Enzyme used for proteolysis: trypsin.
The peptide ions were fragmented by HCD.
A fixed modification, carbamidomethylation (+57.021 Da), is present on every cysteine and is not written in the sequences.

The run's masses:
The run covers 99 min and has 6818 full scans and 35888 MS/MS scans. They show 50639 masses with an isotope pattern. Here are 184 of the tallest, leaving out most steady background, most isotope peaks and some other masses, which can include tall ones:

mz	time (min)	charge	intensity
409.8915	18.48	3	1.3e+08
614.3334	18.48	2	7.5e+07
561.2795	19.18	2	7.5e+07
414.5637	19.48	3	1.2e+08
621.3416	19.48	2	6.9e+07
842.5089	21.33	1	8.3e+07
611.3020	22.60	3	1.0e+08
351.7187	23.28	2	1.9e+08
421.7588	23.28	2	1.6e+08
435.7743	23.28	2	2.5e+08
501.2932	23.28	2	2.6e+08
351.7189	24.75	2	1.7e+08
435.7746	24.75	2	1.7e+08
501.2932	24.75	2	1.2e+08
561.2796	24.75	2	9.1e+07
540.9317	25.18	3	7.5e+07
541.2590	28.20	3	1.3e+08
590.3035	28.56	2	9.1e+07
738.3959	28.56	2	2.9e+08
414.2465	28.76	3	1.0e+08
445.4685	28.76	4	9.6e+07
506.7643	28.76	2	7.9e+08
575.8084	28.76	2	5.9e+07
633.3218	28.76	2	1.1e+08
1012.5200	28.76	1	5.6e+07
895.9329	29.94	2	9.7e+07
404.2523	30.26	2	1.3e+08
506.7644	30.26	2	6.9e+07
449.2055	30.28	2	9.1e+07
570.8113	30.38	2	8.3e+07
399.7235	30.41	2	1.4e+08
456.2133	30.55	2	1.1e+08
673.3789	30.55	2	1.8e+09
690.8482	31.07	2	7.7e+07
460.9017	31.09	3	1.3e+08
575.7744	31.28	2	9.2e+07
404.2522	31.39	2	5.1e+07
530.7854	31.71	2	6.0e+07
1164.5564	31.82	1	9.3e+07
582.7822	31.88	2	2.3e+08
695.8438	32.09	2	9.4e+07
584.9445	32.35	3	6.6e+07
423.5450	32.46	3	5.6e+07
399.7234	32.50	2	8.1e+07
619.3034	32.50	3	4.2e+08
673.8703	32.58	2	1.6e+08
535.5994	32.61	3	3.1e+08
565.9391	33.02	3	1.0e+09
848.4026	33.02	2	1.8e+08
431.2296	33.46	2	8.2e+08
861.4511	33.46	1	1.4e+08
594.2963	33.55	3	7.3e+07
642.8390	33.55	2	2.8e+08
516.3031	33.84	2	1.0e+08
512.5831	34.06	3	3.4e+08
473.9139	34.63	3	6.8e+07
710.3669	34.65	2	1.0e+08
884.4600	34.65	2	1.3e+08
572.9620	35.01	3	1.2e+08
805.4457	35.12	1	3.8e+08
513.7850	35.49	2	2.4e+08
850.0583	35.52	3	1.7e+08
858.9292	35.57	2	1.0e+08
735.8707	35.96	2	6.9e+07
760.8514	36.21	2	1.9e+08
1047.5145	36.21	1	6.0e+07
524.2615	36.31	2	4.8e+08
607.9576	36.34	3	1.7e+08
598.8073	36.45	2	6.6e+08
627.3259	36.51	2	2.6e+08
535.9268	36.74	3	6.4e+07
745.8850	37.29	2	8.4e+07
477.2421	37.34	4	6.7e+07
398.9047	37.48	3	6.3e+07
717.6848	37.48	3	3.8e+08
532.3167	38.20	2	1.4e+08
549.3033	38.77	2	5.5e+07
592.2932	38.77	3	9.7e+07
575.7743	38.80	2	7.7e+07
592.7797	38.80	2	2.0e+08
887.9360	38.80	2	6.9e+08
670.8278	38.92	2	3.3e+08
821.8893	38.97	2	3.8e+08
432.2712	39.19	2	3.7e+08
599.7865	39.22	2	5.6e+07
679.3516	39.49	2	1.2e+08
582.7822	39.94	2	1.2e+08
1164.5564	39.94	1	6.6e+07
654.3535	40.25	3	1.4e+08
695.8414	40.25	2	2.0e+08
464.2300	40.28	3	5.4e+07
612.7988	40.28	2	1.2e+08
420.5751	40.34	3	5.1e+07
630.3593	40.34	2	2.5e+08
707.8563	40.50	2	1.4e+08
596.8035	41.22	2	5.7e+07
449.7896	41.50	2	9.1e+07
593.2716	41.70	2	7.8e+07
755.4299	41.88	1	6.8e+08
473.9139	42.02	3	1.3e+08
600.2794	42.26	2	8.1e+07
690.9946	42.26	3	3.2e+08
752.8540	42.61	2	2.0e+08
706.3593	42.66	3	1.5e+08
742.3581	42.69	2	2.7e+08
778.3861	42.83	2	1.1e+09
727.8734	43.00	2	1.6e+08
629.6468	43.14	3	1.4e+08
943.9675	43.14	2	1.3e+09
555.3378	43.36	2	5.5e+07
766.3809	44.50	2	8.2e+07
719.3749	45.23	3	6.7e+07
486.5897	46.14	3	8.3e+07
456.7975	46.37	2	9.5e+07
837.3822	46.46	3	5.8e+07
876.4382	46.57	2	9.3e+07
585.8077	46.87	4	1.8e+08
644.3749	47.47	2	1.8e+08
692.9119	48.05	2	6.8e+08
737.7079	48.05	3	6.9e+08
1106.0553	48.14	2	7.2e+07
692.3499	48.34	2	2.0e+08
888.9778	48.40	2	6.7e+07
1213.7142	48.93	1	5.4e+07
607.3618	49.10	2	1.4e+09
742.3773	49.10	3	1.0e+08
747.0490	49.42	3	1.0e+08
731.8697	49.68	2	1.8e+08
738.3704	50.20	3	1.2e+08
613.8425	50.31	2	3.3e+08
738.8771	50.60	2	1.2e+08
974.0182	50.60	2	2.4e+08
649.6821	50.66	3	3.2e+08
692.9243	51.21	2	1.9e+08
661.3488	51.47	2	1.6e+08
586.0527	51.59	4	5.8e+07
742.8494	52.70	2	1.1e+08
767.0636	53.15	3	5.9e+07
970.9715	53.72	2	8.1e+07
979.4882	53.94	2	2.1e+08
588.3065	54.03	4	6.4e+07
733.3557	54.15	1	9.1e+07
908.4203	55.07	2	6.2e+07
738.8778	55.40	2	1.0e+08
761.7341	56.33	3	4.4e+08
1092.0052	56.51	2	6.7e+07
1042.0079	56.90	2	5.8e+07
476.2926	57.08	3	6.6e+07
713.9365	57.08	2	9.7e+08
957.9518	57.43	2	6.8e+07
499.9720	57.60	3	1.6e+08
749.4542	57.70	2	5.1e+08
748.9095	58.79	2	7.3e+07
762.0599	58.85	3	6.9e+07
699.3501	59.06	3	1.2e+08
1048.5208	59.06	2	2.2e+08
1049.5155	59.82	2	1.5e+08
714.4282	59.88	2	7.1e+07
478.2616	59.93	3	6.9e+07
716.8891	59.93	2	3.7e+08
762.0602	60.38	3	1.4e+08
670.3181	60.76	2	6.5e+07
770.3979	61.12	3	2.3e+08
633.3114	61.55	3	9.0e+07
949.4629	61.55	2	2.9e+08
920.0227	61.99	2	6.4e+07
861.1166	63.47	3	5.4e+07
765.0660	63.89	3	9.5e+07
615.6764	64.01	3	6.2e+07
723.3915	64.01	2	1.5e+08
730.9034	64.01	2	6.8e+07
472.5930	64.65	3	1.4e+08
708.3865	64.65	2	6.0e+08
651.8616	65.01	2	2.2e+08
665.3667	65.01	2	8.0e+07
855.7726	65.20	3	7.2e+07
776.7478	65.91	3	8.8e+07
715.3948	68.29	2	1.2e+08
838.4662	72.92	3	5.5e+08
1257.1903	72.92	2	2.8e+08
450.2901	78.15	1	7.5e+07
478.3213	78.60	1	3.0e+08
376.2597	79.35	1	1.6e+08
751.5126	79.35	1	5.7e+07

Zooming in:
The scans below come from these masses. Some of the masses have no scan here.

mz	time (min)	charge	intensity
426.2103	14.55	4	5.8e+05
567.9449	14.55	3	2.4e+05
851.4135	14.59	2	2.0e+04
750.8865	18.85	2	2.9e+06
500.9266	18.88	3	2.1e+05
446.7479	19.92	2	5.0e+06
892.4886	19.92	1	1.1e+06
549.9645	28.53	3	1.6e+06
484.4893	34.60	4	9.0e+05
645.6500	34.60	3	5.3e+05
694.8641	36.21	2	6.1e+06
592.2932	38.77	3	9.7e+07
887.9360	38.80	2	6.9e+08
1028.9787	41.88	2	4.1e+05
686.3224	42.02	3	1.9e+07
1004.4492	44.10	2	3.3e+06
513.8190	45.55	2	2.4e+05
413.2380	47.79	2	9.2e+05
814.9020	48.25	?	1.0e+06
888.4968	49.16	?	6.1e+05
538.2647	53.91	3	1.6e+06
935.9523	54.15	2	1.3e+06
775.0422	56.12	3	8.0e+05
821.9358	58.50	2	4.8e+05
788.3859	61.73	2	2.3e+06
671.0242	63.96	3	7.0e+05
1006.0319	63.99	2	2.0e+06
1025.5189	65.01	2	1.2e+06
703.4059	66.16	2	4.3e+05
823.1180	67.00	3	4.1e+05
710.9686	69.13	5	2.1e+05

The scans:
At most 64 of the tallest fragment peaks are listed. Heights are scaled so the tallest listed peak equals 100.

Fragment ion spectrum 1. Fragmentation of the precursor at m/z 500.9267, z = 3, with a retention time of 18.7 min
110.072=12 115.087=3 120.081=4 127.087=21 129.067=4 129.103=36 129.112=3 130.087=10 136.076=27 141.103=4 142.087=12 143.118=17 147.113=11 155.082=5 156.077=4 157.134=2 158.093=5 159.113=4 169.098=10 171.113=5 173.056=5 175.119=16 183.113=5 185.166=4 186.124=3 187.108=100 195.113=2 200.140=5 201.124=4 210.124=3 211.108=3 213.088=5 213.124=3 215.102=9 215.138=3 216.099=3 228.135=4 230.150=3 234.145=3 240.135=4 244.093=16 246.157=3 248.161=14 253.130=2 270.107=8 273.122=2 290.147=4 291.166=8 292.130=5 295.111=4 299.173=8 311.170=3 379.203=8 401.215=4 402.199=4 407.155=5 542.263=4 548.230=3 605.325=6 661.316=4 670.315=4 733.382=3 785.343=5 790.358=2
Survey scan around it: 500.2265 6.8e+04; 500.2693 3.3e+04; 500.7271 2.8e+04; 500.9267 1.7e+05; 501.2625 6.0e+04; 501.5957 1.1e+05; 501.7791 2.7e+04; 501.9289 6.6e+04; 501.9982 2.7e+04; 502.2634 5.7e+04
Peak labels:
| m/z | ion |
|---|---|
| 129.103 | y1-H2O+ |
| 143.118 | a2+ |
| 147.113 | y1+ |
| 130.087 | y1-NH3+ |
| 299.173 | b3+ |
| 291.166 | y3+ |
| 605.325 | y6+ |
| 171.113 | b2+ |
| 402.199 | y4-NH3+ |
| 401.215 | y4-H2O+ |
| 234.145 | y2+ |
| 733.382 | y8+ |
Call: AVQVTGPDGASVQGSK
Estimated confidence: fairly high
Close rivals: none

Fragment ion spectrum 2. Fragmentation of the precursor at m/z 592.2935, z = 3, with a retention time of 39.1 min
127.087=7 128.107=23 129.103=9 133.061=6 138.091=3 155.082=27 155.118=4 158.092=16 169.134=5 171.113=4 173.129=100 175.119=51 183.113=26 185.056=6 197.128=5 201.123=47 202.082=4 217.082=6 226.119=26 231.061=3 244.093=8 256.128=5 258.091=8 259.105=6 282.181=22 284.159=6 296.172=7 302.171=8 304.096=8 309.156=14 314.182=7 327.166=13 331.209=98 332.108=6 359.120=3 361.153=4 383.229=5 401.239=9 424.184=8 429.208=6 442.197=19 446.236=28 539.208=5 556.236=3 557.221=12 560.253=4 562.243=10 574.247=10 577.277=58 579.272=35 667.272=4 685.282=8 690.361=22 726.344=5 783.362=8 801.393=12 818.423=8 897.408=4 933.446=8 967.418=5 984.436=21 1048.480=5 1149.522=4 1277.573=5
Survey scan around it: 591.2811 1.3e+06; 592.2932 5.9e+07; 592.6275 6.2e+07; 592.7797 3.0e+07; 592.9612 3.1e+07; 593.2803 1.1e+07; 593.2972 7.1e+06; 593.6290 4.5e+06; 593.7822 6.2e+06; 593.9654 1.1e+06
Peak labels:
| m/z | ion |
|---|---|
| 173.129 | a2+ |
| 331.209 | y3+ |
| 577.277 | y5+ |
| 175.119 | y1+ |
| 201.123 | b2+ |
| 446.236 | y4+ |
| 155.082 | internal PG |
| 183.113 | b2-H2O+ |
| 226.119 | internal PGA |
| 282.181 | b3-H2O+ |
| 690.361 | y6+ |
| 442.197 | internal PGATD |
| 158.092 | y1-NH3+ |
| 327.166 | internal TPGA |
| 801.393 | y7-NH3+ |
| 557.221 | internal PGATDD |
| 401.239 | b4+ |
| 304.096 | internal MDG |
| 244.093 | internal DQ |
| 302.171 | internal TVT |
| 933.446 | y8+ |
| 818.423 | y7+ |
| 127.087 | internal PG-CO |
| 314.182 | y3-NH3+ |
| 217.082 | internal TD |
| 332.108 | internal TDD |
| 429.208 | y4-NH3+ |
| 284.159 | internal TVT-H2O |
| 1048.480 | y9+ |
| 1277.573 | y12+ |
| 256.128 | internal TPG |
| 383.229 | b4-H2O+ |
| 560.253 | y5-NH3+ |
| 1149.522 | y10+ |
| 359.120 | internal DDQ |
| 231.061 | internal DD |
Call: VTVTPGATDDQIMDGVR
Estimated confidence: high
Close rivals: none
Likely interfering peptide: SISNGFPCFR, 2+, precursor 592.78. Ions: y4+ 579.272, y5+ 726.344, y6+ 783.362, y7+ 897.408, y8+ 984.436

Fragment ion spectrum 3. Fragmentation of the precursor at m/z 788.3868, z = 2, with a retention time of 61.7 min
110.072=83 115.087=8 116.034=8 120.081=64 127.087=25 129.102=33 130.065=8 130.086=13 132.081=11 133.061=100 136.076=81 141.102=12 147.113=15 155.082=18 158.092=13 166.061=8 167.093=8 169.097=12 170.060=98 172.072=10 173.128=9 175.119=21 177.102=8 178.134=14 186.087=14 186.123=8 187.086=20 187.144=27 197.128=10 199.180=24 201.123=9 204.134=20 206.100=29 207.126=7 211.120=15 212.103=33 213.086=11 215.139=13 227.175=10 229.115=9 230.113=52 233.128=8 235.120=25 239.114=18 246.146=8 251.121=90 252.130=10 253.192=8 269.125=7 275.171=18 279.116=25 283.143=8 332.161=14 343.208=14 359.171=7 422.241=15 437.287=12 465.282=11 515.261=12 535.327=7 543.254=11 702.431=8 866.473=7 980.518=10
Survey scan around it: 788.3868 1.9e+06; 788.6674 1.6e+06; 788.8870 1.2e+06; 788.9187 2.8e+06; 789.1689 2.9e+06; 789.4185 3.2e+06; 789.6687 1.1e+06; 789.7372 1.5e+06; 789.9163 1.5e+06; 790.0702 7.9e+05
Peak labels:
| m/z | ion |
|---|---|
| 251.121 | a2+ |
| 136.076 | imm. Y |
| 120.081 | imm. F |
| 129.102 | y1-H2O+ |
| 212.103 | internal GPG |
| 279.116 | b2+ |
| 204.134 | y2+ |
| 275.171 | y3+ |
| 422.241 | y4+ |
| 147.113 | y1+ |
| 332.161 | internal PYA |
| 130.086 | y1-NH3+ |
| 543.254 | internal PGGPYA |
| 980.518 | y10+ |
| 186.123 | y2-H2O+ |
| 535.327 | y5+ |
| 269.125 | internal GPGG |
| 866.473 | y8+ |
Call: MFYGPGGPYALFAGK
Estimated confidence: high
Close rivals: none

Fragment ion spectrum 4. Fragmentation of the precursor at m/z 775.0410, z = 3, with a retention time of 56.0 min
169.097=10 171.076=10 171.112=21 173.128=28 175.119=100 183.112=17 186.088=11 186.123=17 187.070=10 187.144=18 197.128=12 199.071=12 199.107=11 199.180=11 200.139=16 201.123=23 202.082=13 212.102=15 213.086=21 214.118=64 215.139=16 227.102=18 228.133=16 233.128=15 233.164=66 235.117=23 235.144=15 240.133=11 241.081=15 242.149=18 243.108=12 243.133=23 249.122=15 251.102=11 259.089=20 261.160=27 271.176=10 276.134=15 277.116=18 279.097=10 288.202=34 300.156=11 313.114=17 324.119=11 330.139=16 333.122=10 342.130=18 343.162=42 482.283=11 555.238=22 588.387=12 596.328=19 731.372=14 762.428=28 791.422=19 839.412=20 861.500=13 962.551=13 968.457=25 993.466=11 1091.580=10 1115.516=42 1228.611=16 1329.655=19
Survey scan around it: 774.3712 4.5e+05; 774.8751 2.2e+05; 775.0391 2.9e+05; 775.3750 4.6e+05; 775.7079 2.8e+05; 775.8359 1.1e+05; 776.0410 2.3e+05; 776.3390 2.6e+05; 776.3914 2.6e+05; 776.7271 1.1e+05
Peak labels:
| m/z | ion |
|---|---|
| 175.119 | y1+ |
| 233.164 | a2+ |
| 1115.516 | y9+ |
| 288.202 | y2+ |
| 261.160 | b2+ |
| 968.457 | y8+ |
| 839.412 | y7+ |
| 596.328 | y5+ |
| 1329.655 | y11+ |
| 1228.611 | y10+ |
| 330.139 | internal SNQ |
| 233.128 | y4-NH3++ |
| 482.283 | y4+ |
| 271.176 | y2-NH3+ |
Call: IFESNQFQTLFENENGHIR
Estimated confidence: high
Close rivals: none

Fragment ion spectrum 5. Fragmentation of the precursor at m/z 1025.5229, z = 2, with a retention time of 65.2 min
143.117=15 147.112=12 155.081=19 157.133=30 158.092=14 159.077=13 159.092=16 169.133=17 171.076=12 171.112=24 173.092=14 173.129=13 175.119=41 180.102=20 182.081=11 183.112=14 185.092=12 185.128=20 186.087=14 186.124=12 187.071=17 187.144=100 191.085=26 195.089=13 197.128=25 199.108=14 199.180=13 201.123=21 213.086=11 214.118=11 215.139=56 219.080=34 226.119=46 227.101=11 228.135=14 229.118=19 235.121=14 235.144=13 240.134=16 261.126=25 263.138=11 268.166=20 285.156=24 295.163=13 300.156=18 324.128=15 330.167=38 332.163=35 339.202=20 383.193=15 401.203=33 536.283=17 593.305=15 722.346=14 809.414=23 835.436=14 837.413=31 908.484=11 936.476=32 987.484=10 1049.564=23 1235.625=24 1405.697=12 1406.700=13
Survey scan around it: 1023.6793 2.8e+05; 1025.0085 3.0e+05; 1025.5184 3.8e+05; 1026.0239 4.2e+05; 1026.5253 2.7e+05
Peak labels:
| m/z | ion |
|---|---|
| 187.144 | a2+ |
| 215.139 | b2+ |
| 330.167 | b3+ |
| 332.163 | internal LM(ox)A |
| 401.203 | b4+ |
| 936.476 | b9+ |
| 837.413 | b8+ |
| 197.128 | b2-H2O+ |
| 1235.625 | b12+ |
| 809.414 | a8+ |
| 1049.564 | b10+ |
| 300.156 | internal LDA |
| 383.193 | b4-H2O+ |
| 324.128 | internal EGH |
| 1406.700 | y13+ |
| 295.163 | y2+ |
| 1405.697 | b14-H2O+ |
| 908.484 | a9+ |
| 182.081 | y1+ |
Call: TLDAIEGHVLGESTLM(ox)AIY selected as M+1
Estimated confidence: fairly high
Close rivals: none

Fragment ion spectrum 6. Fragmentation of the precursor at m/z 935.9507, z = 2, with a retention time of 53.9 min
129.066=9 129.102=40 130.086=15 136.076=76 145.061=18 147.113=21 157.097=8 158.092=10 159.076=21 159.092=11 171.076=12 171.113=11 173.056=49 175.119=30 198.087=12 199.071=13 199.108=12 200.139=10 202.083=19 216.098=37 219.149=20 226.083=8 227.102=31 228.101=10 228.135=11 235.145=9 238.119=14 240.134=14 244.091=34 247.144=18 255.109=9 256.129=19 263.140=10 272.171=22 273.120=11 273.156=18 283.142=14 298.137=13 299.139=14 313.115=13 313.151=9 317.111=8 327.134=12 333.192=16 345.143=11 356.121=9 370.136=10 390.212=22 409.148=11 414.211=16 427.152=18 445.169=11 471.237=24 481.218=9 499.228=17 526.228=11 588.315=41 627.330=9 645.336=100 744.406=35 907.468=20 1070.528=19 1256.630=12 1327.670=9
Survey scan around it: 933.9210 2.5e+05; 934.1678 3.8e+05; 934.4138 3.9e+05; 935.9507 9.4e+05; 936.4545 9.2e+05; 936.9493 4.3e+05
Peak labels:
| m/z | ion |
|---|---|
| 645.336 | y6+ |
| 136.076 | imm. Y |
| 173.056 | b2+ |
| 588.315 | y5+ |
| 129.102 | y1-H2O+ |
| 216.098 | a3+ |
| 744.406 | y7+ |
| 244.091 | b3+ |
| 390.212 | y3+ |
| 147.113 | y1+ |
| 159.076 | internal AS |
| 907.468 | y8+ |
| 1070.528 | y9+ |
| 256.129 | internal GPT |
| 202.083 | internal SGG |
| 145.061 | a2+ |
| 427.152 | b6-H2O+ |
| 333.192 | y2+ |
| 130.086 | y1-NH3+ |
| 238.119 | internal GPT-H2O |
| 299.139 | internal YY-CO |
| 313.115 | b4-H2O+ |
| 327.134 | internal YY |
| 199.108 | internal PT |
| 1256.630 | y11+ |
| 445.169 | b6+ |
| 526.228 | b7-H2O+ |
| 159.092 | imm. W |
| 273.120 | internal GASG |
| 171.113 | internal VA |
| 228.135 | internal GVA |
| 370.136 | b5-H2O+ |
| 263.140 | internal VY |
| 627.330 | y6-H2O+ |
| 313.151 | internal GPTG |
| 129.066 | internal GA |
| 1327.670 | y12+ |
| 235.145 | internal VY-CO |
| 157.097 | internal GV |
| 226.083 | b3-H2O+ |
Call: DGASGGVASVYYVGPTGWK
Estimated confidence: high
Close rivals: none

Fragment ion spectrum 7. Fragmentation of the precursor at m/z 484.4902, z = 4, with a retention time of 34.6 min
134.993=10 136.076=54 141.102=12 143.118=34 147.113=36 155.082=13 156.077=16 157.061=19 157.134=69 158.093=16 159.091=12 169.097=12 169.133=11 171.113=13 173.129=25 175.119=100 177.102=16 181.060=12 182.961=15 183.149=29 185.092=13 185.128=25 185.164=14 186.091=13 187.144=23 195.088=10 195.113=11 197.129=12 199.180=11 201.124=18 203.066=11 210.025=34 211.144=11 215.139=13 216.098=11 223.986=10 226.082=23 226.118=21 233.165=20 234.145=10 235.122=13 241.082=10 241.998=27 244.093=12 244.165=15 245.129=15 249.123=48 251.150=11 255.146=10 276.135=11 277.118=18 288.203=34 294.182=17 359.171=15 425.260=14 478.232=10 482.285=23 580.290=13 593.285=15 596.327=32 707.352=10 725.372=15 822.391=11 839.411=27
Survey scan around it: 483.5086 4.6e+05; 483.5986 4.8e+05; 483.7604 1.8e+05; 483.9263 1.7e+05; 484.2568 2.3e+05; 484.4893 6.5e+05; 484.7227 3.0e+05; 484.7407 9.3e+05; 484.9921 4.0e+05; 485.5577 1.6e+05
Peak labels:
| m/z | ion |
|---|---|
| 175.119 | y1+ |
| 288.203 | y2+ |
| 596.327 | y5+ |
| 839.411 | y7+ |
| 482.285 | y4+ |
| 158.093 | y1-NH3+ |
| 725.372 | y6+ |
| 425.260 | y3+ |
| 203.066 | b2+ |
| 822.391 | y7-NH3+ |
| 707.352 | y6-H2O+ |
| 478.232 | b4+ |
Call: SN(deam)KFQTLFENENGHIR
Estimated confidence: fairly high
Close rivals: none

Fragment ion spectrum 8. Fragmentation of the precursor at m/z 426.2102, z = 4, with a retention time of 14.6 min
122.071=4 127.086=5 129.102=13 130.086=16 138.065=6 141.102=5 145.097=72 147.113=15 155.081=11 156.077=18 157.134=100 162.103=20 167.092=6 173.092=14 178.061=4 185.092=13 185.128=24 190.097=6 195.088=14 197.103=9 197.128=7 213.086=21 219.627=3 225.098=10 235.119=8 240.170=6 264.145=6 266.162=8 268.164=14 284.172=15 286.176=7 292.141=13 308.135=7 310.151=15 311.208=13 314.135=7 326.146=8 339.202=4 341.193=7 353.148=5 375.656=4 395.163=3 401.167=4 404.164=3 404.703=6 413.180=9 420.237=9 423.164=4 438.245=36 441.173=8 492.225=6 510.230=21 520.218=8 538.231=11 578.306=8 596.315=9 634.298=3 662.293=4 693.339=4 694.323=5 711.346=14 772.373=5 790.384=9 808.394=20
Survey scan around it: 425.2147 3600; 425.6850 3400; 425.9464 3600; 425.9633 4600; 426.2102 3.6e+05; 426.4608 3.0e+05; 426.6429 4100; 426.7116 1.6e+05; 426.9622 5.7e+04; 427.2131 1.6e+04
Peak labels:
| m/z | ion |
|---|---|
| 157.134 | a2+ |
| 145.097 | internal TA-CO |
| 438.245 | y4+ |
| 185.128 | b2+ |
| 213.086 | internal PD |
| 808.394 | y8+ |
| 130.086 | y1-NH3+ |
| 147.113 | y1+ |
| 284.172 | y2+ |
| 173.092 | internal TA |
| 268.164 | b3-H2O+ |
| 711.346 | y7+ |
| 195.088 | internal GH |
| 129.102 | y1-H2O+ |
| 292.141 | internal PGH |
| 185.092 | internal PD-CO |
| 155.081 | internal PG |
| 225.098 | internal SH |
| 197.103 | internal SH-CO |
| 790.384 | y8-H2O+ |
| 596.315 | y6+ |
| 420.237 | y4-H2O+ |
| 578.306 | y6-H2O+ |
| 266.162 | y2-H2O+ |
| 235.119 | internal HP |
| 441.173 | internal DTSH |
| 326.146 | internal TSH |
| 308.135 | internal TSH-H2O |
| 341.193 | y3+ |
| 314.135 | internal PDT |
| 286.176 | b3+ |
| 167.092 | internal GH-CO |
| 404.703 | y8++ |
| 127.086 | internal PG-CO |
| 401.167 | internal PDTS |
| 339.202 | b4-H2O+ |
| 693.339 | y7-H2O+ |
| 219.627 | y4++ |
Call: ALTAPDTSHPN(deam)GTPGHK
Estimated confidence: high
Close rivals: none

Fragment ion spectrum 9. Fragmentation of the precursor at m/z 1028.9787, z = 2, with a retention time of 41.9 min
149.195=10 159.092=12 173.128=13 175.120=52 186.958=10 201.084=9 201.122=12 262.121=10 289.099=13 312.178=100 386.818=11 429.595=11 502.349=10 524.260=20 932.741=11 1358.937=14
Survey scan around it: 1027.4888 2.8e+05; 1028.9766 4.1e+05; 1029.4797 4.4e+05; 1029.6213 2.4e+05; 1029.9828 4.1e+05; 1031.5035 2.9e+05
Peak labels:
| m/z | ion |
|---|---|
| 312.178 | y2+ |
| 175.120 | y1+ |
| 524.260 | y4+ |
| 289.099 | internal QC |
| 173.128 | internal SI-CO |
| 201.122 | internal SI |
| 262.121 | b2+ |
Call: FNQCQLDSINALEPDHR
Estimated confidence: fairly high
Close rivals: none

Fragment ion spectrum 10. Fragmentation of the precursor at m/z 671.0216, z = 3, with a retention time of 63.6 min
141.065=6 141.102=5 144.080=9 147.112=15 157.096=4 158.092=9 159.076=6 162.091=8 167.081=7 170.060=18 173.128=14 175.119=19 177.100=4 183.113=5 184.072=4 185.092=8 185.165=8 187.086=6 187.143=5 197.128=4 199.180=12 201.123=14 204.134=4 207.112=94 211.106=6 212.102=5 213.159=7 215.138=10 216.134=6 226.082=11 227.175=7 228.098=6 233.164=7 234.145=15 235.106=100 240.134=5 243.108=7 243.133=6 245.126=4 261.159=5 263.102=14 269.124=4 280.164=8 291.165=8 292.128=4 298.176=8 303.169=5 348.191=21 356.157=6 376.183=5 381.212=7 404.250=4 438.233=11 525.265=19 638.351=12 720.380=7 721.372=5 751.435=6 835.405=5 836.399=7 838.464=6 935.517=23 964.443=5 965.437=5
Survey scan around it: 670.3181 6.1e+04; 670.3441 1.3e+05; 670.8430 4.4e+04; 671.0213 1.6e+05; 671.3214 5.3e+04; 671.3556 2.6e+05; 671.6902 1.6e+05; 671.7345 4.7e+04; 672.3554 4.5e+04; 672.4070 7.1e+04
Peak labels:
| m/z | ion |
|---|---|
| 235.106 | b2+ |
| 207.112 | a2+ |
| 935.517 | y9+ |
| 348.191 | b3+ |
| 525.265 | y5+ |
| 234.145 | y2+ |
| 147.112 | y1+ |
| 201.123 | internal LS |
| 173.128 | internal LS-CO |
| 199.180 | internal LL-CO |
| 638.351 | y6+ |
| 438.233 | y4+ |
| 298.176 | internal PSL |
| 185.092 | internal PS |
| 280.164 | internal PSL-H2O |
| 233.164 | internal FL-CO |
| 243.108 | internal QN |
| 227.175 | internal LL |
| 167.081 | internal PS-H2O |
| 381.212 | y3+ |
| 838.464 | y8+ |
| 211.106 | y4-NH3++ |
| 159.076 | internal GT |
| 751.435 | y7+ |
| 141.065 | internal GT-H2O |
| 216.134 | y2-H2O+ |
| 261.159 | internal FL |
| 183.113 | internal LS-H2O |
| 157.096 | internal PS-CO |
| 292.128 | internal SGF |
Call: SFLLSGTQNQPSLLSGFSK
Estimated confidence: high
Close rivals: none

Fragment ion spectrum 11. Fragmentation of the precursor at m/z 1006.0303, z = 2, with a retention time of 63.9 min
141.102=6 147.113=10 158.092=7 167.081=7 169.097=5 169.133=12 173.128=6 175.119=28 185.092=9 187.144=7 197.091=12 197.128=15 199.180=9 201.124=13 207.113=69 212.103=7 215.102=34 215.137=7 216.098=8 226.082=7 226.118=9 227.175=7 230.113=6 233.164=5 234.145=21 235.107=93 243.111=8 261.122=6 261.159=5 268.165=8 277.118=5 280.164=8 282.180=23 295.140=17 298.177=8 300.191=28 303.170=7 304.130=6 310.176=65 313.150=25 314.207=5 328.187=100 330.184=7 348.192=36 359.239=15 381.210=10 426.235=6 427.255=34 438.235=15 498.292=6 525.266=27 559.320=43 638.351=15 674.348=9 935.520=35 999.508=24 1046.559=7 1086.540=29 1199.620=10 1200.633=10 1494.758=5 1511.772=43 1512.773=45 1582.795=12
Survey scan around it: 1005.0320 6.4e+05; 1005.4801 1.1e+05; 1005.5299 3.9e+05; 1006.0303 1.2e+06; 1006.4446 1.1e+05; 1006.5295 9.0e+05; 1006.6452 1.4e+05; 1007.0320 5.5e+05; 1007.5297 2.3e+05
The same neutral mass as scan 10, at another charge and at about the same time. The peaks in common include scan 10's b3+, y1+, y2+, y3+, y4+, y5+, y6+ and y9+.
Peak labels:
| m/z | ion |
|---|---|
| 235.107 | b2+ |
| 207.113 | a2+ |
| 348.192 | b3+ |
| 935.520 | y9+ |
| 525.266 | y5+ |
| 313.150 | internal QPS |
| 234.145 | y2+ |
| 295.140 | internal QPS-H2O |
| 438.235 | y4+ |
| 638.351 | y6+ |
| 147.113 | y1+ |
| 381.210 | y3+ |
| 298.177 | internal PSL |
| 280.164 | internal PSL-H2O |
| 330.184 | b3-H2O+ |
| 1046.559 | y10-NH3+ |
| 426.235 | internal QPSL |
| 498.292 | internal PSLLS |
| 314.207 | internal LLS |
Call: SFLLSGTQNQPSLLSGFSK
Estimated confidence: high
Close rivals: none

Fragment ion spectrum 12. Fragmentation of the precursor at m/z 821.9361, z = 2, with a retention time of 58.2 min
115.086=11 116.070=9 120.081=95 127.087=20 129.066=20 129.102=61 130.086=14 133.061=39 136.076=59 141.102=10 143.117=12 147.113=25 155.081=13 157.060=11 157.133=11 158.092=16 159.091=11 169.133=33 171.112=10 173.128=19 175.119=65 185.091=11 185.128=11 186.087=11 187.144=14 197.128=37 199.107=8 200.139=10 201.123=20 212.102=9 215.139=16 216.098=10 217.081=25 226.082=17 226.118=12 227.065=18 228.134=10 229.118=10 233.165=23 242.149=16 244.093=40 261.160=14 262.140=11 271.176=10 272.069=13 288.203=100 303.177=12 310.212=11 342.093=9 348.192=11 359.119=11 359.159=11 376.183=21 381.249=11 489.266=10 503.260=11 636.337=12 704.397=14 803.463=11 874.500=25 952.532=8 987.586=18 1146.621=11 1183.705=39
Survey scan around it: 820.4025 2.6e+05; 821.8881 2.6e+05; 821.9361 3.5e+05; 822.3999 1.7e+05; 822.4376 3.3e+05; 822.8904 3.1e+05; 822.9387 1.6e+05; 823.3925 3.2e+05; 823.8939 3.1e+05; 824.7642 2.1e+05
Peak labels:
| m/z | ion |
|---|---|
| 288.203 | y2+ |
| 175.119 | y1+ |
| 244.093 | b2+ |
| 1183.705 | y11+ |
| 874.500 | y8+ |
| 987.586 | y9+ |
| 227.065 | b2-NH3+ |
| 226.082 | b2-H2O+ |
| 158.092 | y1-NH3+ |
| 704.397 | y6+ |
| 381.249 | internal PVIA |
| 359.119 | b3+ |
| 310.212 | internal PVI |
| 803.463 | y7+ |
| 216.098 | a2+ |
| 271.176 | y2-NH3+ |
| 342.093 | b3-NH3+ |
Call: DQDTPVIAVSLTDIR
Estimated confidence: high
Close rivals: none

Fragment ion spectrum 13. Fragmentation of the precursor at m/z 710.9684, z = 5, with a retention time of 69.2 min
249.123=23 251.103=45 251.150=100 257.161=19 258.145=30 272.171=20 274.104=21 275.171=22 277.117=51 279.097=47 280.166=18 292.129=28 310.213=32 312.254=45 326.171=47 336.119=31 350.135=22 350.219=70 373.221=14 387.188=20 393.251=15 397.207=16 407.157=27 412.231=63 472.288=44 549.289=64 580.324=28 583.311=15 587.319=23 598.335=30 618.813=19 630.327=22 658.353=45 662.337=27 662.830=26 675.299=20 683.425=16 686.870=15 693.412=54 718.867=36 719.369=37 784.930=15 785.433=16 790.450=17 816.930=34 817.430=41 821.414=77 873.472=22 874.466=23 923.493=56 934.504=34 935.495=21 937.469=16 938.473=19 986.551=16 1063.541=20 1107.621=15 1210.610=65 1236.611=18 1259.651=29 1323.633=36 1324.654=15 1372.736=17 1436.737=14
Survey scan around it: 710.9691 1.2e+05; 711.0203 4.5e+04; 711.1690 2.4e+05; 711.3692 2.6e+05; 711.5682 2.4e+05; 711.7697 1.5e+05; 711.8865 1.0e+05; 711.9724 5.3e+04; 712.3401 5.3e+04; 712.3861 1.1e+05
Peak labels:
| m/z | ion |
|---|---|
| 251.150 | b2+ |
| 350.219 | b3+ |
| 549.289 | y4+ |
| 412.231 | y3+ |
| 923.493 | b8+ |
| 693.412 | b6-H2O+ |
| 326.171 | internal LPD |
| 817.430 | y14++ isotope |
| 719.369 | y12++ isotope |
| 718.867 | y12++ |
| 816.930 | y14++ |
| 310.213 | internal PVI |
| 336.119 | internal DYG |
| 258.145 | y2-NH3+ |
| 598.335 | b5+ |
| 1259.651 | y11-CH4SO+ |
| 580.324 | b5-H2O+ |
| 292.129 | internal YGA |
| 407.157 | internal DYGA |
| 873.472 | y7-CH4SO+ |
| 275.171 | y2+ |
| 350.135 | internal AYD |
| 274.104 | internal SGE |
| 675.299 | internal PDLAYD |
| 387.188 | internal ISGE |
| 257.161 | y2-H2O+ |
| 618.813 | y10++ |
| 1236.611 | y10+ |
| 1372.736 | y12-CH4SO+ |
| 785.433 | y14-CH4SO++ isotope |
| 397.207 | internal PDLA |
| 937.469 | y7+ |
| 986.551 | y8-CH4SO+ |
| 1107.621 | b10+ |
| 784.930 | y14-CH4SO++ |
| 583.311 | internal PVISGE |
| 686.870 | y12-CH4SO++ |
| 1436.737 | y12+ |
Call: LHVFTLPDLAYDYGALEPVISGEIM(ox)QIHHQK
Estimated confidence: fairly high
Close rivals: none

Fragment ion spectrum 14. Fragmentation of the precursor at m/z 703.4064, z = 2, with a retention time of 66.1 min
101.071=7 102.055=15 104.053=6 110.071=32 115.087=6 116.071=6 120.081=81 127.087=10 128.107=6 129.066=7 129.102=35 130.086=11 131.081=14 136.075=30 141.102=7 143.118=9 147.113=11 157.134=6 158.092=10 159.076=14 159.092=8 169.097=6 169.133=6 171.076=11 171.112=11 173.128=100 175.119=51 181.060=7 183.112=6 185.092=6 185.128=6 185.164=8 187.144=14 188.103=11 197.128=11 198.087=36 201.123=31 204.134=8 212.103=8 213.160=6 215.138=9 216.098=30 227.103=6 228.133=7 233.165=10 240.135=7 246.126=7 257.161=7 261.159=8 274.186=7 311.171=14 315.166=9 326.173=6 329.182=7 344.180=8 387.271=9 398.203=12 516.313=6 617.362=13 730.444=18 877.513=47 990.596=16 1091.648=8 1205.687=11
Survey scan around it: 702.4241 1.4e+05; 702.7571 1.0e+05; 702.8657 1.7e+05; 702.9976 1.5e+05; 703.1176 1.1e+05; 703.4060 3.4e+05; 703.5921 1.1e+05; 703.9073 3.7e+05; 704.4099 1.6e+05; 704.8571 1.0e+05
Peak labels:
| m/z | ion |
|---|---|
| 173.128 | a2+ |
| 120.081 | imm. F |
| 175.119 | y1+ |
| 877.513 | y7+ |
| 198.087 | internal NT-H2O |
| 201.123 | b2+ |
| 216.098 | internal NT |
| 730.444 | y6+ |
| 990.596 | y8+ |
| 102.055 | imm. E |
| 311.171 | internal INT-H2O |
| 187.144 | internal TL-CO |
| 617.362 | y5+ |
| 398.203 | b4-H2O+ |
| 197.128 | internal TL-H2O |
| 188.103 | internal NT-CO |
| 1205.687 | y10+ |
| 233.165 | internal LF-CO |
| 158.092 | y1-NH3+ |
| 387.271 | y3+ |
| 215.138 | internal TL |
| 315.166 | b3+ |
| 185.164 | internal LV-CO |
| 344.180 | internal LTE |
| 261.159 | internal LF |
| 1091.648 | y9+ |
| 329.182 | internal INT |
| 257.161 | y2-NH3+ |
| 228.133 | internal IN |
| 274.186 | y2+ |
| 183.112 | b2-H2O+ |
| 516.313 | y4+ |
| 213.160 | internal LV |
| 326.173 | internal LTE-H2O |
Call: SINTLFLTELVR
Estimated confidence: high
Close rivals: none

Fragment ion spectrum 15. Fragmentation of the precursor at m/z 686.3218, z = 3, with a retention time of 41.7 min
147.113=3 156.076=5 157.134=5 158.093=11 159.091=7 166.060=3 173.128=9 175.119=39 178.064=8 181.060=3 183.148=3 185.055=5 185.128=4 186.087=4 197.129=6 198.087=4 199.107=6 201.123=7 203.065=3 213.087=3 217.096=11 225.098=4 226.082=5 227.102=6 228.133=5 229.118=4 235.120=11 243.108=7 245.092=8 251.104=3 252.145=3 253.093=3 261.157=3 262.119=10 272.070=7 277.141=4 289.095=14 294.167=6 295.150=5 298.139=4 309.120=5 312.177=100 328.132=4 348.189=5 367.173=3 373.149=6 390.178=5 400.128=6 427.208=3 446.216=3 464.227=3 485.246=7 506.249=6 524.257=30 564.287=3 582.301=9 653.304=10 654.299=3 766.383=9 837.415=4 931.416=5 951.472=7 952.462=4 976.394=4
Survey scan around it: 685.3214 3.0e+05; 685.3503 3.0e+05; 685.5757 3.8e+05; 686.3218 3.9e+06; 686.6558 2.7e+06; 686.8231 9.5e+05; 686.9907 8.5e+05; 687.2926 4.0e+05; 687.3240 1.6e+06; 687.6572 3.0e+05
Same neutral mass as scan 9, at another charge and at about the same time. Recurring here: scan 9's b2+, y1+, y2+ and y4+.
Peak labels:
| m/z | ion |
|---|---|
| 312.177 | y2+ |
| 175.119 | y1+ |
| 524.257 | y4+ |
| 289.095 | internal QC |
| 158.093 | y1-NH3+ |
| 653.304 | y5+ |
| 262.119 | b2+ |
| 173.128 | internal SI-CO |
| 766.383 | y6+ |
| 245.092 | b2-NH3+ |
| 201.123 | internal SI |
| 243.108 | internal NQ |
| 951.472 | y8+ |
| 199.107 | internal EP-CO |
| 373.149 | b3-NH3+ |
| 227.102 | internal EP |
| 506.249 | y4-H2O+ |
| 294.167 | y2-H2O+ |
| 185.055 | internal DS-H2O |
| 228.133 | internal IN |
| 390.178 | b3+ |
| 295.150 | y2-NH3+ |
| 157.134 | internal AL-CO |
| 225.098 | internal DH-CO |
| 185.128 | internal AL |
| 186.087 | internal NA |
| 976.394 | b8-NH3+ |
| 229.118 | internal LD |
| 837.415 | y7+ |
| 213.087 | internal PD |
| 203.065 | internal DS |
| 253.093 | internal DH |
| 427.208 | y3+ |
Call: FNQCQLDSINALEPDHR
Estimated confidence: high
Close rivals: none

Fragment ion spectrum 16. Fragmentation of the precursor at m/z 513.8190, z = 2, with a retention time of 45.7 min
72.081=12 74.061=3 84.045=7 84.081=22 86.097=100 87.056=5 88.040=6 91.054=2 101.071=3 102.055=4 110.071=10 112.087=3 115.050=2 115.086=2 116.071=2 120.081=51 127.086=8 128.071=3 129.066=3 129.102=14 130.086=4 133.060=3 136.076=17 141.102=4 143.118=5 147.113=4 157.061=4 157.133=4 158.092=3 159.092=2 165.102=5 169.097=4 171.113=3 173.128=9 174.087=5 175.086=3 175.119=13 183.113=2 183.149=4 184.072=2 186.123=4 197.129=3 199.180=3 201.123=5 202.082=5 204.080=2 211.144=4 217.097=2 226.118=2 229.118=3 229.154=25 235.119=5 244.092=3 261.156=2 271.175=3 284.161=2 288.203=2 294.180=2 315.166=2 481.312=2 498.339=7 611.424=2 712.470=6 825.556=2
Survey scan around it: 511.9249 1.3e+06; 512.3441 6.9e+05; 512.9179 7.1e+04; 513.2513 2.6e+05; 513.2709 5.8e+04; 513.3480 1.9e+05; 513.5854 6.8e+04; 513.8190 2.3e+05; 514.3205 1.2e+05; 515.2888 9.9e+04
Peak labels:
| m/z | ion |
|---|---|
| 86.097 | imm. L/I |
| 175.119 | y1+ |
| 498.339 | y4+ |
| 712.470 | y6+ |
| 202.082 | b2+ |
| 174.087 | a2+ |
| 87.056 | a1+ |
| 112.087 | imm. R-NH3 |
| 158.092 | y1-NH3+ |
| 74.061 | imm. T |
| 271.175 | y2-NH3+ |
| 481.312 | y4-NH3+ |
| 611.424 | y5+ |
| 184.072 | b2-H2O+ |
| 825.556 | y7+ |
| 315.166 | b3+ |
| 288.203 | y2+ |
Call: NSLTLPILR
Estimated confidence: fairly high
Close rivals: none

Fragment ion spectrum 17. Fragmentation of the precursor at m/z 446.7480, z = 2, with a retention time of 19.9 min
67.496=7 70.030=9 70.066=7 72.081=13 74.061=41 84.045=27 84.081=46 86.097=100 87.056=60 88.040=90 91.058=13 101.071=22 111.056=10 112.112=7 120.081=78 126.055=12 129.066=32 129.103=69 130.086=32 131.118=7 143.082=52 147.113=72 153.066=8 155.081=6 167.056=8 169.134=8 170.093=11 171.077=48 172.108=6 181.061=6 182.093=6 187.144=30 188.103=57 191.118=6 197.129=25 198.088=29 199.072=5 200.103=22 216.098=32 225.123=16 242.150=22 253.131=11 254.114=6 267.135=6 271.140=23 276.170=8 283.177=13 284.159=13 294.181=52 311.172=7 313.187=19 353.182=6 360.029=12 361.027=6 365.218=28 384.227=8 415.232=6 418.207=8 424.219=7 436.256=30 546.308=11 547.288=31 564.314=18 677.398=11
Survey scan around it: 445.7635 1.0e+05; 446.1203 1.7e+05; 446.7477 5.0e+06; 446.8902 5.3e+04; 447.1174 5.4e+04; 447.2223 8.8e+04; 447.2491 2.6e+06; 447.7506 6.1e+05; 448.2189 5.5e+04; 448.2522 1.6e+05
Peak labels:
| m/z | ion |
|---|---|
| 86.097 | imm. L/I |
| 120.081 | imm. F |
| 147.113 | y1+ |
| 129.103 | y1-H2O+ |
| 87.056 | a1+ |
| 188.103 | a2+ |
| 143.082 | internal AA |
| 294.181 | y2+ |
| 84.081 | imm. K-NH3 |
| 74.061 | imm. T |
| 130.086 | y1-NH3+ |
| 216.098 | b2+ |
| 547.288 | y5-NH3+ |
| 436.256 | y4+ |
| 198.088 | b2-H2O+ |
| 365.218 | y3+ |
| 84.045 | imm. Q-NH3 |
| 271.140 | internal QAA |
| 242.150 | internal IQ |
| 101.071 | imm. Q |
| 200.103 | internal QA |
| 313.187 | internal IQA |
| 564.314 | y5+ |
| 677.398 | y6+ |
| 276.170 | y2-H2O+ |
| 384.227 | internal IQAA |
| 418.207 | internal QAAF |
| 311.172 | b3-H2O+ |
| 172.108 | internal QA-CO |
| 199.072 | b2-NH3+ |
Call: NTIQAAFK
Estimated confidence: high
Close rivals: none

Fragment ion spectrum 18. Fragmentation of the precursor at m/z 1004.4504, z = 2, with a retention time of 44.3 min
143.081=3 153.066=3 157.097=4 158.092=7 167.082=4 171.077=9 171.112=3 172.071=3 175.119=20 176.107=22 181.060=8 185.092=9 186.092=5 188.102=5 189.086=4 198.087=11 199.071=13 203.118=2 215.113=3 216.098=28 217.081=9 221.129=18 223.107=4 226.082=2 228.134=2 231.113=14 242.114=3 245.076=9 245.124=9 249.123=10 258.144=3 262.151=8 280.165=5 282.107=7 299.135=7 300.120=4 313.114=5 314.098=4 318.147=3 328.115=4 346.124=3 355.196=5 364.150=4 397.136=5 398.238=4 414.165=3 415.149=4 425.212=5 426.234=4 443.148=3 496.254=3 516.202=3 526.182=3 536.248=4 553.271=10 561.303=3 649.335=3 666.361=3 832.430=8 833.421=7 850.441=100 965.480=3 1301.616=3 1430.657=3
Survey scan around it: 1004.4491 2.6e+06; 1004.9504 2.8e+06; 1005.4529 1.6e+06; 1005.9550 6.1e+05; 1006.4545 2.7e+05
Peak labels:
| m/z | ion |
|---|---|
| 850.441 | y8+ |
| 216.098 | internal TN |
| 175.119 | y1+ |
| 221.129 | a2+ |
| 231.113 | b2-H2O+ |
| 199.071 | internal TD-H2O |
| 198.087 | internal TN-H2O |
| 553.271 | y5+ |
| 249.123 | b2+ |
| 171.077 | internal ST-H2O |
| 245.124 | y2-NH3+ |
| 245.076 | internal DE |
| 185.092 | internal PS |
| 217.081 | internal TD |
| 832.430 | y8-H2O+ |
| 262.151 | y2+ |
| 833.421 | y8-NH3+ |
| 158.092 | y1-NH3+ |
| 282.107 | internal DPS-H2O |
| 188.102 | internal TN-CO |
| 425.212 | y3+ |
| 355.196 | internal PSIG |
| 300.120 | internal DPS |
| 157.097 | internal PS-CO |
| 167.082 | internal PS-H2O |
| 328.115 | internal TDE-H2O |
| 364.150 | internal TFD |
| 536.248 | y5-NH3+ |
| 426.234 | internal PSIGA |
| 189.086 | internal ST |
| 346.124 | internal TDE |
| 649.335 | y6-NH3+ |
| 496.254 | y4+ |
| 965.480 | y9+ |
| 171.112 | internal IG |
| 666.361 | y6+ |
| 258.144 | internal SIG |
Call: FTNTDESTFDPSIGAYSR
Estimated confidence: high
Close rivals: none

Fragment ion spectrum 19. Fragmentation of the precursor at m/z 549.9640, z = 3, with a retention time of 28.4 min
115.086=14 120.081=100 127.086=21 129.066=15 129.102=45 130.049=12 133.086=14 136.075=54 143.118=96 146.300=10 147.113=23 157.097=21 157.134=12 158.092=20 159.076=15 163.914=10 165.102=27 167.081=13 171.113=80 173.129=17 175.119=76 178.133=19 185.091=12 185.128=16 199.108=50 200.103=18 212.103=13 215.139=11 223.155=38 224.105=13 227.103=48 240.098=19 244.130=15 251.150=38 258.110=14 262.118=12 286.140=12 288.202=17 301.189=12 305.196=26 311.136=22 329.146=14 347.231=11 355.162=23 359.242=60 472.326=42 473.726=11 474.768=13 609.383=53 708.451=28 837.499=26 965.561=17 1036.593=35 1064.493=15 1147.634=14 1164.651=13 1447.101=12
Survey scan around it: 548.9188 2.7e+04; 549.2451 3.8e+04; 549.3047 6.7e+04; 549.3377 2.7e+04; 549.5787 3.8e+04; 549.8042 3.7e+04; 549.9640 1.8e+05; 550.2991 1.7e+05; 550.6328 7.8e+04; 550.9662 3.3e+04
Peak labels:
| m/z | ion |
|---|---|
| 143.118 | a2+ |
| 171.113 | b2+ |
| 175.119 | y1+ |
| 359.242 | y3+ |
| 609.383 | y5+ |
| 199.108 | internal PE-CO |
| 227.103 | internal PE |
| 472.326 | y4+ |
| 223.155 | internal HI-CO |
| 251.150 | internal HI |
| 1036.593 | y9+ |
| 708.451 | y6+ |
| 837.499 | y7+ |
| 305.196 | y5++ |
| 355.162 | internal PEQ |
| 311.136 | internal EQA-H2O |
| 157.097 | internal SP-CO |
| 158.092 | y1-NH3+ |
| 240.098 | internal EQ-H2O |
| 200.103 | internal QA |
| 965.561 | y8+ |
| 288.202 | y2+ |
| 185.128 | internal IA |
| 159.076 | internal AS |
| 1147.634 | y10-NH3+ |
| 258.110 | internal EQ |
| 329.146 | internal EQA |
| 167.081 | internal SP-H2O |
| 1164.651 | y10+ |
| 474.768 | y8-NH3++ |
| 157.134 | internal IA-CO |
| 185.091 | internal SP |
Call: VASPEQAQEVHIALR
Estimated confidence: high
Close rivals: none

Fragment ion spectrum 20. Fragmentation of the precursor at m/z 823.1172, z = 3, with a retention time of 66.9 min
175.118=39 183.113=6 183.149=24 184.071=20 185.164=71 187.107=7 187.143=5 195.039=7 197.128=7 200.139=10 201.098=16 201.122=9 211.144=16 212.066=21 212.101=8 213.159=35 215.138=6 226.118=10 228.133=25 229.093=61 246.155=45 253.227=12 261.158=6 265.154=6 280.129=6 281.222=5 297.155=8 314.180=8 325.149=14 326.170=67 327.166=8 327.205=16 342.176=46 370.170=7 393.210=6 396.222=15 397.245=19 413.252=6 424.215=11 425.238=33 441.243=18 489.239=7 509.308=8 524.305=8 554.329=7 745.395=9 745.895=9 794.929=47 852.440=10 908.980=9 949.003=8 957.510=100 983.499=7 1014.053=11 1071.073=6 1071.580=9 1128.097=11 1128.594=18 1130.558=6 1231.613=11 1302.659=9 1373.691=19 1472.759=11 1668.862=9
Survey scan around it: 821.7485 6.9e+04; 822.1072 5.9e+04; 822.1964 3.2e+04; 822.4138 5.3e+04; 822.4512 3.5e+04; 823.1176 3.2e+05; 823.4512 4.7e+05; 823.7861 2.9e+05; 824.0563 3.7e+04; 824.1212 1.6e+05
Peak labels:
| m/z | ion |
|---|---|
| 957.510 | y17++ |
| 185.164 | a2+ |
| 326.170 | internal PLD |
| 229.093 | internal NN |
| 794.929 | y14++ |
| 342.176 | internal INN |
| 246.155 | y2+ |
| 175.118 | y1+ |
| 213.159 | b2+ |
| 425.238 | internal PLDV |
| 228.133 | internal IN |
| 183.149 | internal LP-CO |
| 1373.691 | y12-NH3+ |
| 441.243 | b4+ |
| 1128.594 | y20++ isotope |
| 327.205 | b3+ |
| 201.098 | internal NN-CO |
| 211.144 | internal LP |
| 1014.053 | y18++ |
| 424.215 | b4-NH3+ |
| 1231.613 | y10-NH3+ |
| 1128.097 | y20++ |
| 1472.759 | y13-NH3+ |
| 852.440 | y15++ |
| 200.139 | internal IN-CO |
| 1302.659 | y11-NH3+ |
| 745.895 | y13++ isotope |
| 1071.580 | y19++ isotope |
| 908.980 | y16++ |
| 745.395 | y13++ |
| 949.003 | y17-NH3++ |
| 524.305 | internal PLDVV |
| 489.239 | y4+ |
| 554.329 | b5+ |
| 983.499 | y8-NH3+ |
| 413.252 | a4+ |
| 1130.558 | y9-NH3+ |
| 1071.073 | y19++ |
Call: VINNLPLDVVAATFNLQRNEAR
Estimated confidence: high
Close rivals: none

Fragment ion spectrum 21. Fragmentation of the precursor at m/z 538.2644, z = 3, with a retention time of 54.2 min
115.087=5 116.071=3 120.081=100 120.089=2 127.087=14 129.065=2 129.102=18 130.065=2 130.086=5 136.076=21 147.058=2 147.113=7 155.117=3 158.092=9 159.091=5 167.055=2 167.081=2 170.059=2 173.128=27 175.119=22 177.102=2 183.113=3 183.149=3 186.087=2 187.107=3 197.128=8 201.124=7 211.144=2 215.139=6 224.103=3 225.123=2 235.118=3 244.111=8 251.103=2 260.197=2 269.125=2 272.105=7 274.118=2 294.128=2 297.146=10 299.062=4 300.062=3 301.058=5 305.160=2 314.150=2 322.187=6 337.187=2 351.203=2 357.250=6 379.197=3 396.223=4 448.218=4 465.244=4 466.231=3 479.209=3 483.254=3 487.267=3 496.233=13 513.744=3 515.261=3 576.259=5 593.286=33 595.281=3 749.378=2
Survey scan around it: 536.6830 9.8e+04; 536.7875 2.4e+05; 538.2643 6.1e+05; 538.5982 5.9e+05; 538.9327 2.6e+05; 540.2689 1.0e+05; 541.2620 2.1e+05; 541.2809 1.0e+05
Peak labels: no ion series assigned
Call: none found

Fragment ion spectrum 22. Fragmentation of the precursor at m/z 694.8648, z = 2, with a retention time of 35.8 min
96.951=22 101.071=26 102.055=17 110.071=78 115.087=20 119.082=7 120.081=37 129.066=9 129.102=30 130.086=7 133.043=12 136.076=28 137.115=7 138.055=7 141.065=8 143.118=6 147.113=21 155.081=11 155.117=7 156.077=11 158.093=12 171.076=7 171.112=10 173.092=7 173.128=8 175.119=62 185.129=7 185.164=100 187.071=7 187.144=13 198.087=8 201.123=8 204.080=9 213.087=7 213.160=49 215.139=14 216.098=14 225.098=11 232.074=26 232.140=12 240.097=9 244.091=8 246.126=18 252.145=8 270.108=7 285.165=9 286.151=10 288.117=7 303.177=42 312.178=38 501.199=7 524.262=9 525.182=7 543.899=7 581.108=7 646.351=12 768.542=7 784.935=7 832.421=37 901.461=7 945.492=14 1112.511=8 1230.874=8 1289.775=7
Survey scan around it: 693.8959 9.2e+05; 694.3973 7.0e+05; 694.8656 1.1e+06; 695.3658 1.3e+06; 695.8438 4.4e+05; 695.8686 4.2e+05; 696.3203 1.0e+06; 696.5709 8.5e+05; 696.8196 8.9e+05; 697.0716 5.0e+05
Peak labels: no ion series assigned
Call: none found

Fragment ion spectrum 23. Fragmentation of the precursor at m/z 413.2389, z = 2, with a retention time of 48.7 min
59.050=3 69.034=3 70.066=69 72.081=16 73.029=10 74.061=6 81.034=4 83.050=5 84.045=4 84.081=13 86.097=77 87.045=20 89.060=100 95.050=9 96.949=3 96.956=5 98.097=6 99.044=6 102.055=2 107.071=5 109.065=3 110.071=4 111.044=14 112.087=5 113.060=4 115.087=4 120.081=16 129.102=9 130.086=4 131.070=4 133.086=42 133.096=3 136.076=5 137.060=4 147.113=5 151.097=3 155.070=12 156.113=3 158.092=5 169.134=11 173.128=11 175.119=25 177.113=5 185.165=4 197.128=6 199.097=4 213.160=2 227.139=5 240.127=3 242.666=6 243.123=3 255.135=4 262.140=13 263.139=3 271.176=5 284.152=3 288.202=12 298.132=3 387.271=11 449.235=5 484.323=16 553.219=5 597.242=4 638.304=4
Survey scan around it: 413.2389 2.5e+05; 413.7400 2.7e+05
Peak labels: no ion series assigned
Call: no confident match

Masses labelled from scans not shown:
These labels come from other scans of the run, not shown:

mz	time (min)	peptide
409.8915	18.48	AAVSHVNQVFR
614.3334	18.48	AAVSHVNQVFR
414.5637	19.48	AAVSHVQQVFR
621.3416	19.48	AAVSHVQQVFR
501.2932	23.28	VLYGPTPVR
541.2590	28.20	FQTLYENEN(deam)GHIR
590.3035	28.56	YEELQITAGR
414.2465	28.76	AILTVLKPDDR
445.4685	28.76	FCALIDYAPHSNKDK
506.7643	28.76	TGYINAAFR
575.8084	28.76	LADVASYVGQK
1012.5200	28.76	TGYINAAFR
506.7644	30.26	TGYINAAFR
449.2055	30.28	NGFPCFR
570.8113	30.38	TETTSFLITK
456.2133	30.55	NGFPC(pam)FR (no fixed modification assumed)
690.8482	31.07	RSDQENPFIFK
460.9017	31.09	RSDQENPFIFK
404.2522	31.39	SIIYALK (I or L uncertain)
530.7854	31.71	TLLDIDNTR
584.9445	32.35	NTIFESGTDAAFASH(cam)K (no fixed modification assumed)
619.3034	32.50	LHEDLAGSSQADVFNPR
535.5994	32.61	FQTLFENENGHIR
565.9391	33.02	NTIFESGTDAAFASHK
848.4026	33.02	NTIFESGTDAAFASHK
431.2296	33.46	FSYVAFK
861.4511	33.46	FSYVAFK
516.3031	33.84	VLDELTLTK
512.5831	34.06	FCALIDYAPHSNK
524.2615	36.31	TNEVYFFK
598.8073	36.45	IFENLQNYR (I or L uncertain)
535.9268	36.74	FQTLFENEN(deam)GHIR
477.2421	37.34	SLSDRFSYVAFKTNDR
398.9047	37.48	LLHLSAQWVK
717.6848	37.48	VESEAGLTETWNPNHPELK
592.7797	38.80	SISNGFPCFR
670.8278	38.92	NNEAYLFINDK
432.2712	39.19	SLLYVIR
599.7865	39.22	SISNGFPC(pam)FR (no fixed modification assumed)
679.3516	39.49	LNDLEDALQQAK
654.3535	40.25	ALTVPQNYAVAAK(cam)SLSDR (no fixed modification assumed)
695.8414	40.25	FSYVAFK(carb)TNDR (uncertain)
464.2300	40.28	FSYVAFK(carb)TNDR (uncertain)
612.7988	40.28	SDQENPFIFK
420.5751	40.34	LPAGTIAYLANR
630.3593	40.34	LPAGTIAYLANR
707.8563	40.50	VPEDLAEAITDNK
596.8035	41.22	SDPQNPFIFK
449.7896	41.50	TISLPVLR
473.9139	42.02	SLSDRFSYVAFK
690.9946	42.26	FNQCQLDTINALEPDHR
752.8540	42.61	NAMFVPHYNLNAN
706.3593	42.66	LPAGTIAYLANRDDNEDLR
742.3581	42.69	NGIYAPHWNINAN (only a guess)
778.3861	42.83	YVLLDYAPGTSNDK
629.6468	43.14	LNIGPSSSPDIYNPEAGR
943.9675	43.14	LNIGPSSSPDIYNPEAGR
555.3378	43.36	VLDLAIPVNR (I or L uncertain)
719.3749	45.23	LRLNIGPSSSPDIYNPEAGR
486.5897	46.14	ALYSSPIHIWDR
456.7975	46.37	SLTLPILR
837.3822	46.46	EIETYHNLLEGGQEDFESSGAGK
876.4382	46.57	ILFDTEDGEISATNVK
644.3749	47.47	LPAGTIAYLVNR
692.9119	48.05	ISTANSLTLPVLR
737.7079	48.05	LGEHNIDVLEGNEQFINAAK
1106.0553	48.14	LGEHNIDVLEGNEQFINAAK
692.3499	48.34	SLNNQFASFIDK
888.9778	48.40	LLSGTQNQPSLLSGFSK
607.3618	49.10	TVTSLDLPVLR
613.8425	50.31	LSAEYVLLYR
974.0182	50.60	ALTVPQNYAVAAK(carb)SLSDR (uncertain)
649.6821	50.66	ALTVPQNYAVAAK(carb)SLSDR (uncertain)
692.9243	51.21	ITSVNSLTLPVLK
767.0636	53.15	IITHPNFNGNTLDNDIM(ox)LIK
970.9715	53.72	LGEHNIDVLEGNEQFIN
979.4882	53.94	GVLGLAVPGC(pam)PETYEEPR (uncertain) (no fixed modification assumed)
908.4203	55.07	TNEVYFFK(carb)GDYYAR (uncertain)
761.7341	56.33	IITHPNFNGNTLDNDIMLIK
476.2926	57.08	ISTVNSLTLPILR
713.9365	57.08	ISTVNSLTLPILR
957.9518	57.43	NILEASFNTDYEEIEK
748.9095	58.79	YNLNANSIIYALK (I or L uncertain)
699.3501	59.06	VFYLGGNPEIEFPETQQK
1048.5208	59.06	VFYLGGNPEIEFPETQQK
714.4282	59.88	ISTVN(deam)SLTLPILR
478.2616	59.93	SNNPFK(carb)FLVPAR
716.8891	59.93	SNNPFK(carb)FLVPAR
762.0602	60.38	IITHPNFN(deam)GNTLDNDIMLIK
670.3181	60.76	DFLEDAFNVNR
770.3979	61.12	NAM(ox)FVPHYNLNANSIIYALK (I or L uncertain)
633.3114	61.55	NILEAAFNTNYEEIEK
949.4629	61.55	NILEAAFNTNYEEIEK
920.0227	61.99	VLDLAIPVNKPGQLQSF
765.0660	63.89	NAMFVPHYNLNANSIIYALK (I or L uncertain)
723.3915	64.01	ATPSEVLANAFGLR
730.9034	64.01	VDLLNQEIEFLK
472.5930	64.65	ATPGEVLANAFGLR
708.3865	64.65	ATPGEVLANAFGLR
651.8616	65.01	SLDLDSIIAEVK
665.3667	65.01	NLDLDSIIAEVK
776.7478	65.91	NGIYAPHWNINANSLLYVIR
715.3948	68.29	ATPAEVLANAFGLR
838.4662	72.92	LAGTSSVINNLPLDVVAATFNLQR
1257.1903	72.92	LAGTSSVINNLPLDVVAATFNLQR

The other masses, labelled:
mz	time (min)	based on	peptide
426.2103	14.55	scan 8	ALTAPDTSHPN(deam)GTPGHK
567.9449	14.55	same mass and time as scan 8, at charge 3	ALTAPDTSHPN(deam)GTPGHK
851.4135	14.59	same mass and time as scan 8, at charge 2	ALTAPDTSHPN(deam)GTPGHK
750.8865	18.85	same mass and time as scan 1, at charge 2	AVQVTGPDGASVQGSK
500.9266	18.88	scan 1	AVQVTGPDGASVQGSK
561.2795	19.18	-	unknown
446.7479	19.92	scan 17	NTIQAAFK
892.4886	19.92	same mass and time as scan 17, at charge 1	NTIQAAFK
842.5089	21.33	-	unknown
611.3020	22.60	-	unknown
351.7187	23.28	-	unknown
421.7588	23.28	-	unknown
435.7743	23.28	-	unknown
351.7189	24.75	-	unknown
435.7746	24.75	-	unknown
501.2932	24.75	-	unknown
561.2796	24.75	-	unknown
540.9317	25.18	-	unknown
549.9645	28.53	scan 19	VASPEQAQEVHIALR
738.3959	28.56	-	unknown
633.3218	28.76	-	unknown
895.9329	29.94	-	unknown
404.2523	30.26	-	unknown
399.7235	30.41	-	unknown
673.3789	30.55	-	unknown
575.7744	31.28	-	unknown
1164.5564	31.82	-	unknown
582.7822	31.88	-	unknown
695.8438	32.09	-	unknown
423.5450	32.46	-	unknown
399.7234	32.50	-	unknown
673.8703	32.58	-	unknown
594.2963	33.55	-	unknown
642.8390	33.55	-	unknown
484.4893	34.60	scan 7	SN(deam)KFQTLFENENGHIR
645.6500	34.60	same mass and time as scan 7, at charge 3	SN(deam)KFQTLFENENGHIR
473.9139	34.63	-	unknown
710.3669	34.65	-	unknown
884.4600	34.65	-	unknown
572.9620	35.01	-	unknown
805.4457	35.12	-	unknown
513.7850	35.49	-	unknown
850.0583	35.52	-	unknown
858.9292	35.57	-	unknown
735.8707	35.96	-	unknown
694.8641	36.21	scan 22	unknown
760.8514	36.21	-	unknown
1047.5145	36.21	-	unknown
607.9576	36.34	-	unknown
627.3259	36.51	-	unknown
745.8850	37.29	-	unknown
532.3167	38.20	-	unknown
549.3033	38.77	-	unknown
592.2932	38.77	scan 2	VTVTPGATDDQIMDGVR
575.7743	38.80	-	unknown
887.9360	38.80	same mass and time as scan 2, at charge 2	VTVTPGATDDQIMDGVR
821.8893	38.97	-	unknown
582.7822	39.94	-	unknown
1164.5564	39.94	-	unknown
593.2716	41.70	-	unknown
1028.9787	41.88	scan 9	FNQCQLDSINALEPDHR
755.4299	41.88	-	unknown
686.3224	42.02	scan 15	FNQCQLDSINALEPDHR
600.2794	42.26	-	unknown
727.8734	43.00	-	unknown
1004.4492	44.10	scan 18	FTNTDESTFDPSIGAYSR
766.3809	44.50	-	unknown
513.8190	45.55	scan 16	NSLTLPILR
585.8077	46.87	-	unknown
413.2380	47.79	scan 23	unknown
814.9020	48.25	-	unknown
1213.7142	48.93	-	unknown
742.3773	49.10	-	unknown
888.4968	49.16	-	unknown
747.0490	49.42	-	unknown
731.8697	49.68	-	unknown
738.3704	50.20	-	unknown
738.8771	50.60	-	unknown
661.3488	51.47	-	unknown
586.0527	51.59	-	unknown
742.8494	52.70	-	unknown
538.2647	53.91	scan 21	unknown
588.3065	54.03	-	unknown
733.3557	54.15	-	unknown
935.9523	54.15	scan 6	DGASGGVASVYYVGPTGWK
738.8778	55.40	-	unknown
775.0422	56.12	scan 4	IFESNQFQTLFENENGHIR
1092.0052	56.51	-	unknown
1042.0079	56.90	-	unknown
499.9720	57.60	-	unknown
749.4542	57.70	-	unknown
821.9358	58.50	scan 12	DQDTPVIAVSLTDIR
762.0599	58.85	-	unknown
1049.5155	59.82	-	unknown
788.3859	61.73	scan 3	MFYGPGGPYALFAGK
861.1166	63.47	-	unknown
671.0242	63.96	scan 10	SFLLSGTQNQPSLLSGFSK
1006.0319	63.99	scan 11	SFLLSGTQNQPSLLSGFSK
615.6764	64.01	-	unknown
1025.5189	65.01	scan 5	TLDAIEGHVLGESTLM(ox)AIY selected as M+1
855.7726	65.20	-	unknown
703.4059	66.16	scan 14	SINTLFLTELVR
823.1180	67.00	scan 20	VINNLPLDVVAATFNLQRNEAR
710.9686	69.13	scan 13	LHVFTLPDLAYDYGALEPVISGEIM(ox)QIHHQK
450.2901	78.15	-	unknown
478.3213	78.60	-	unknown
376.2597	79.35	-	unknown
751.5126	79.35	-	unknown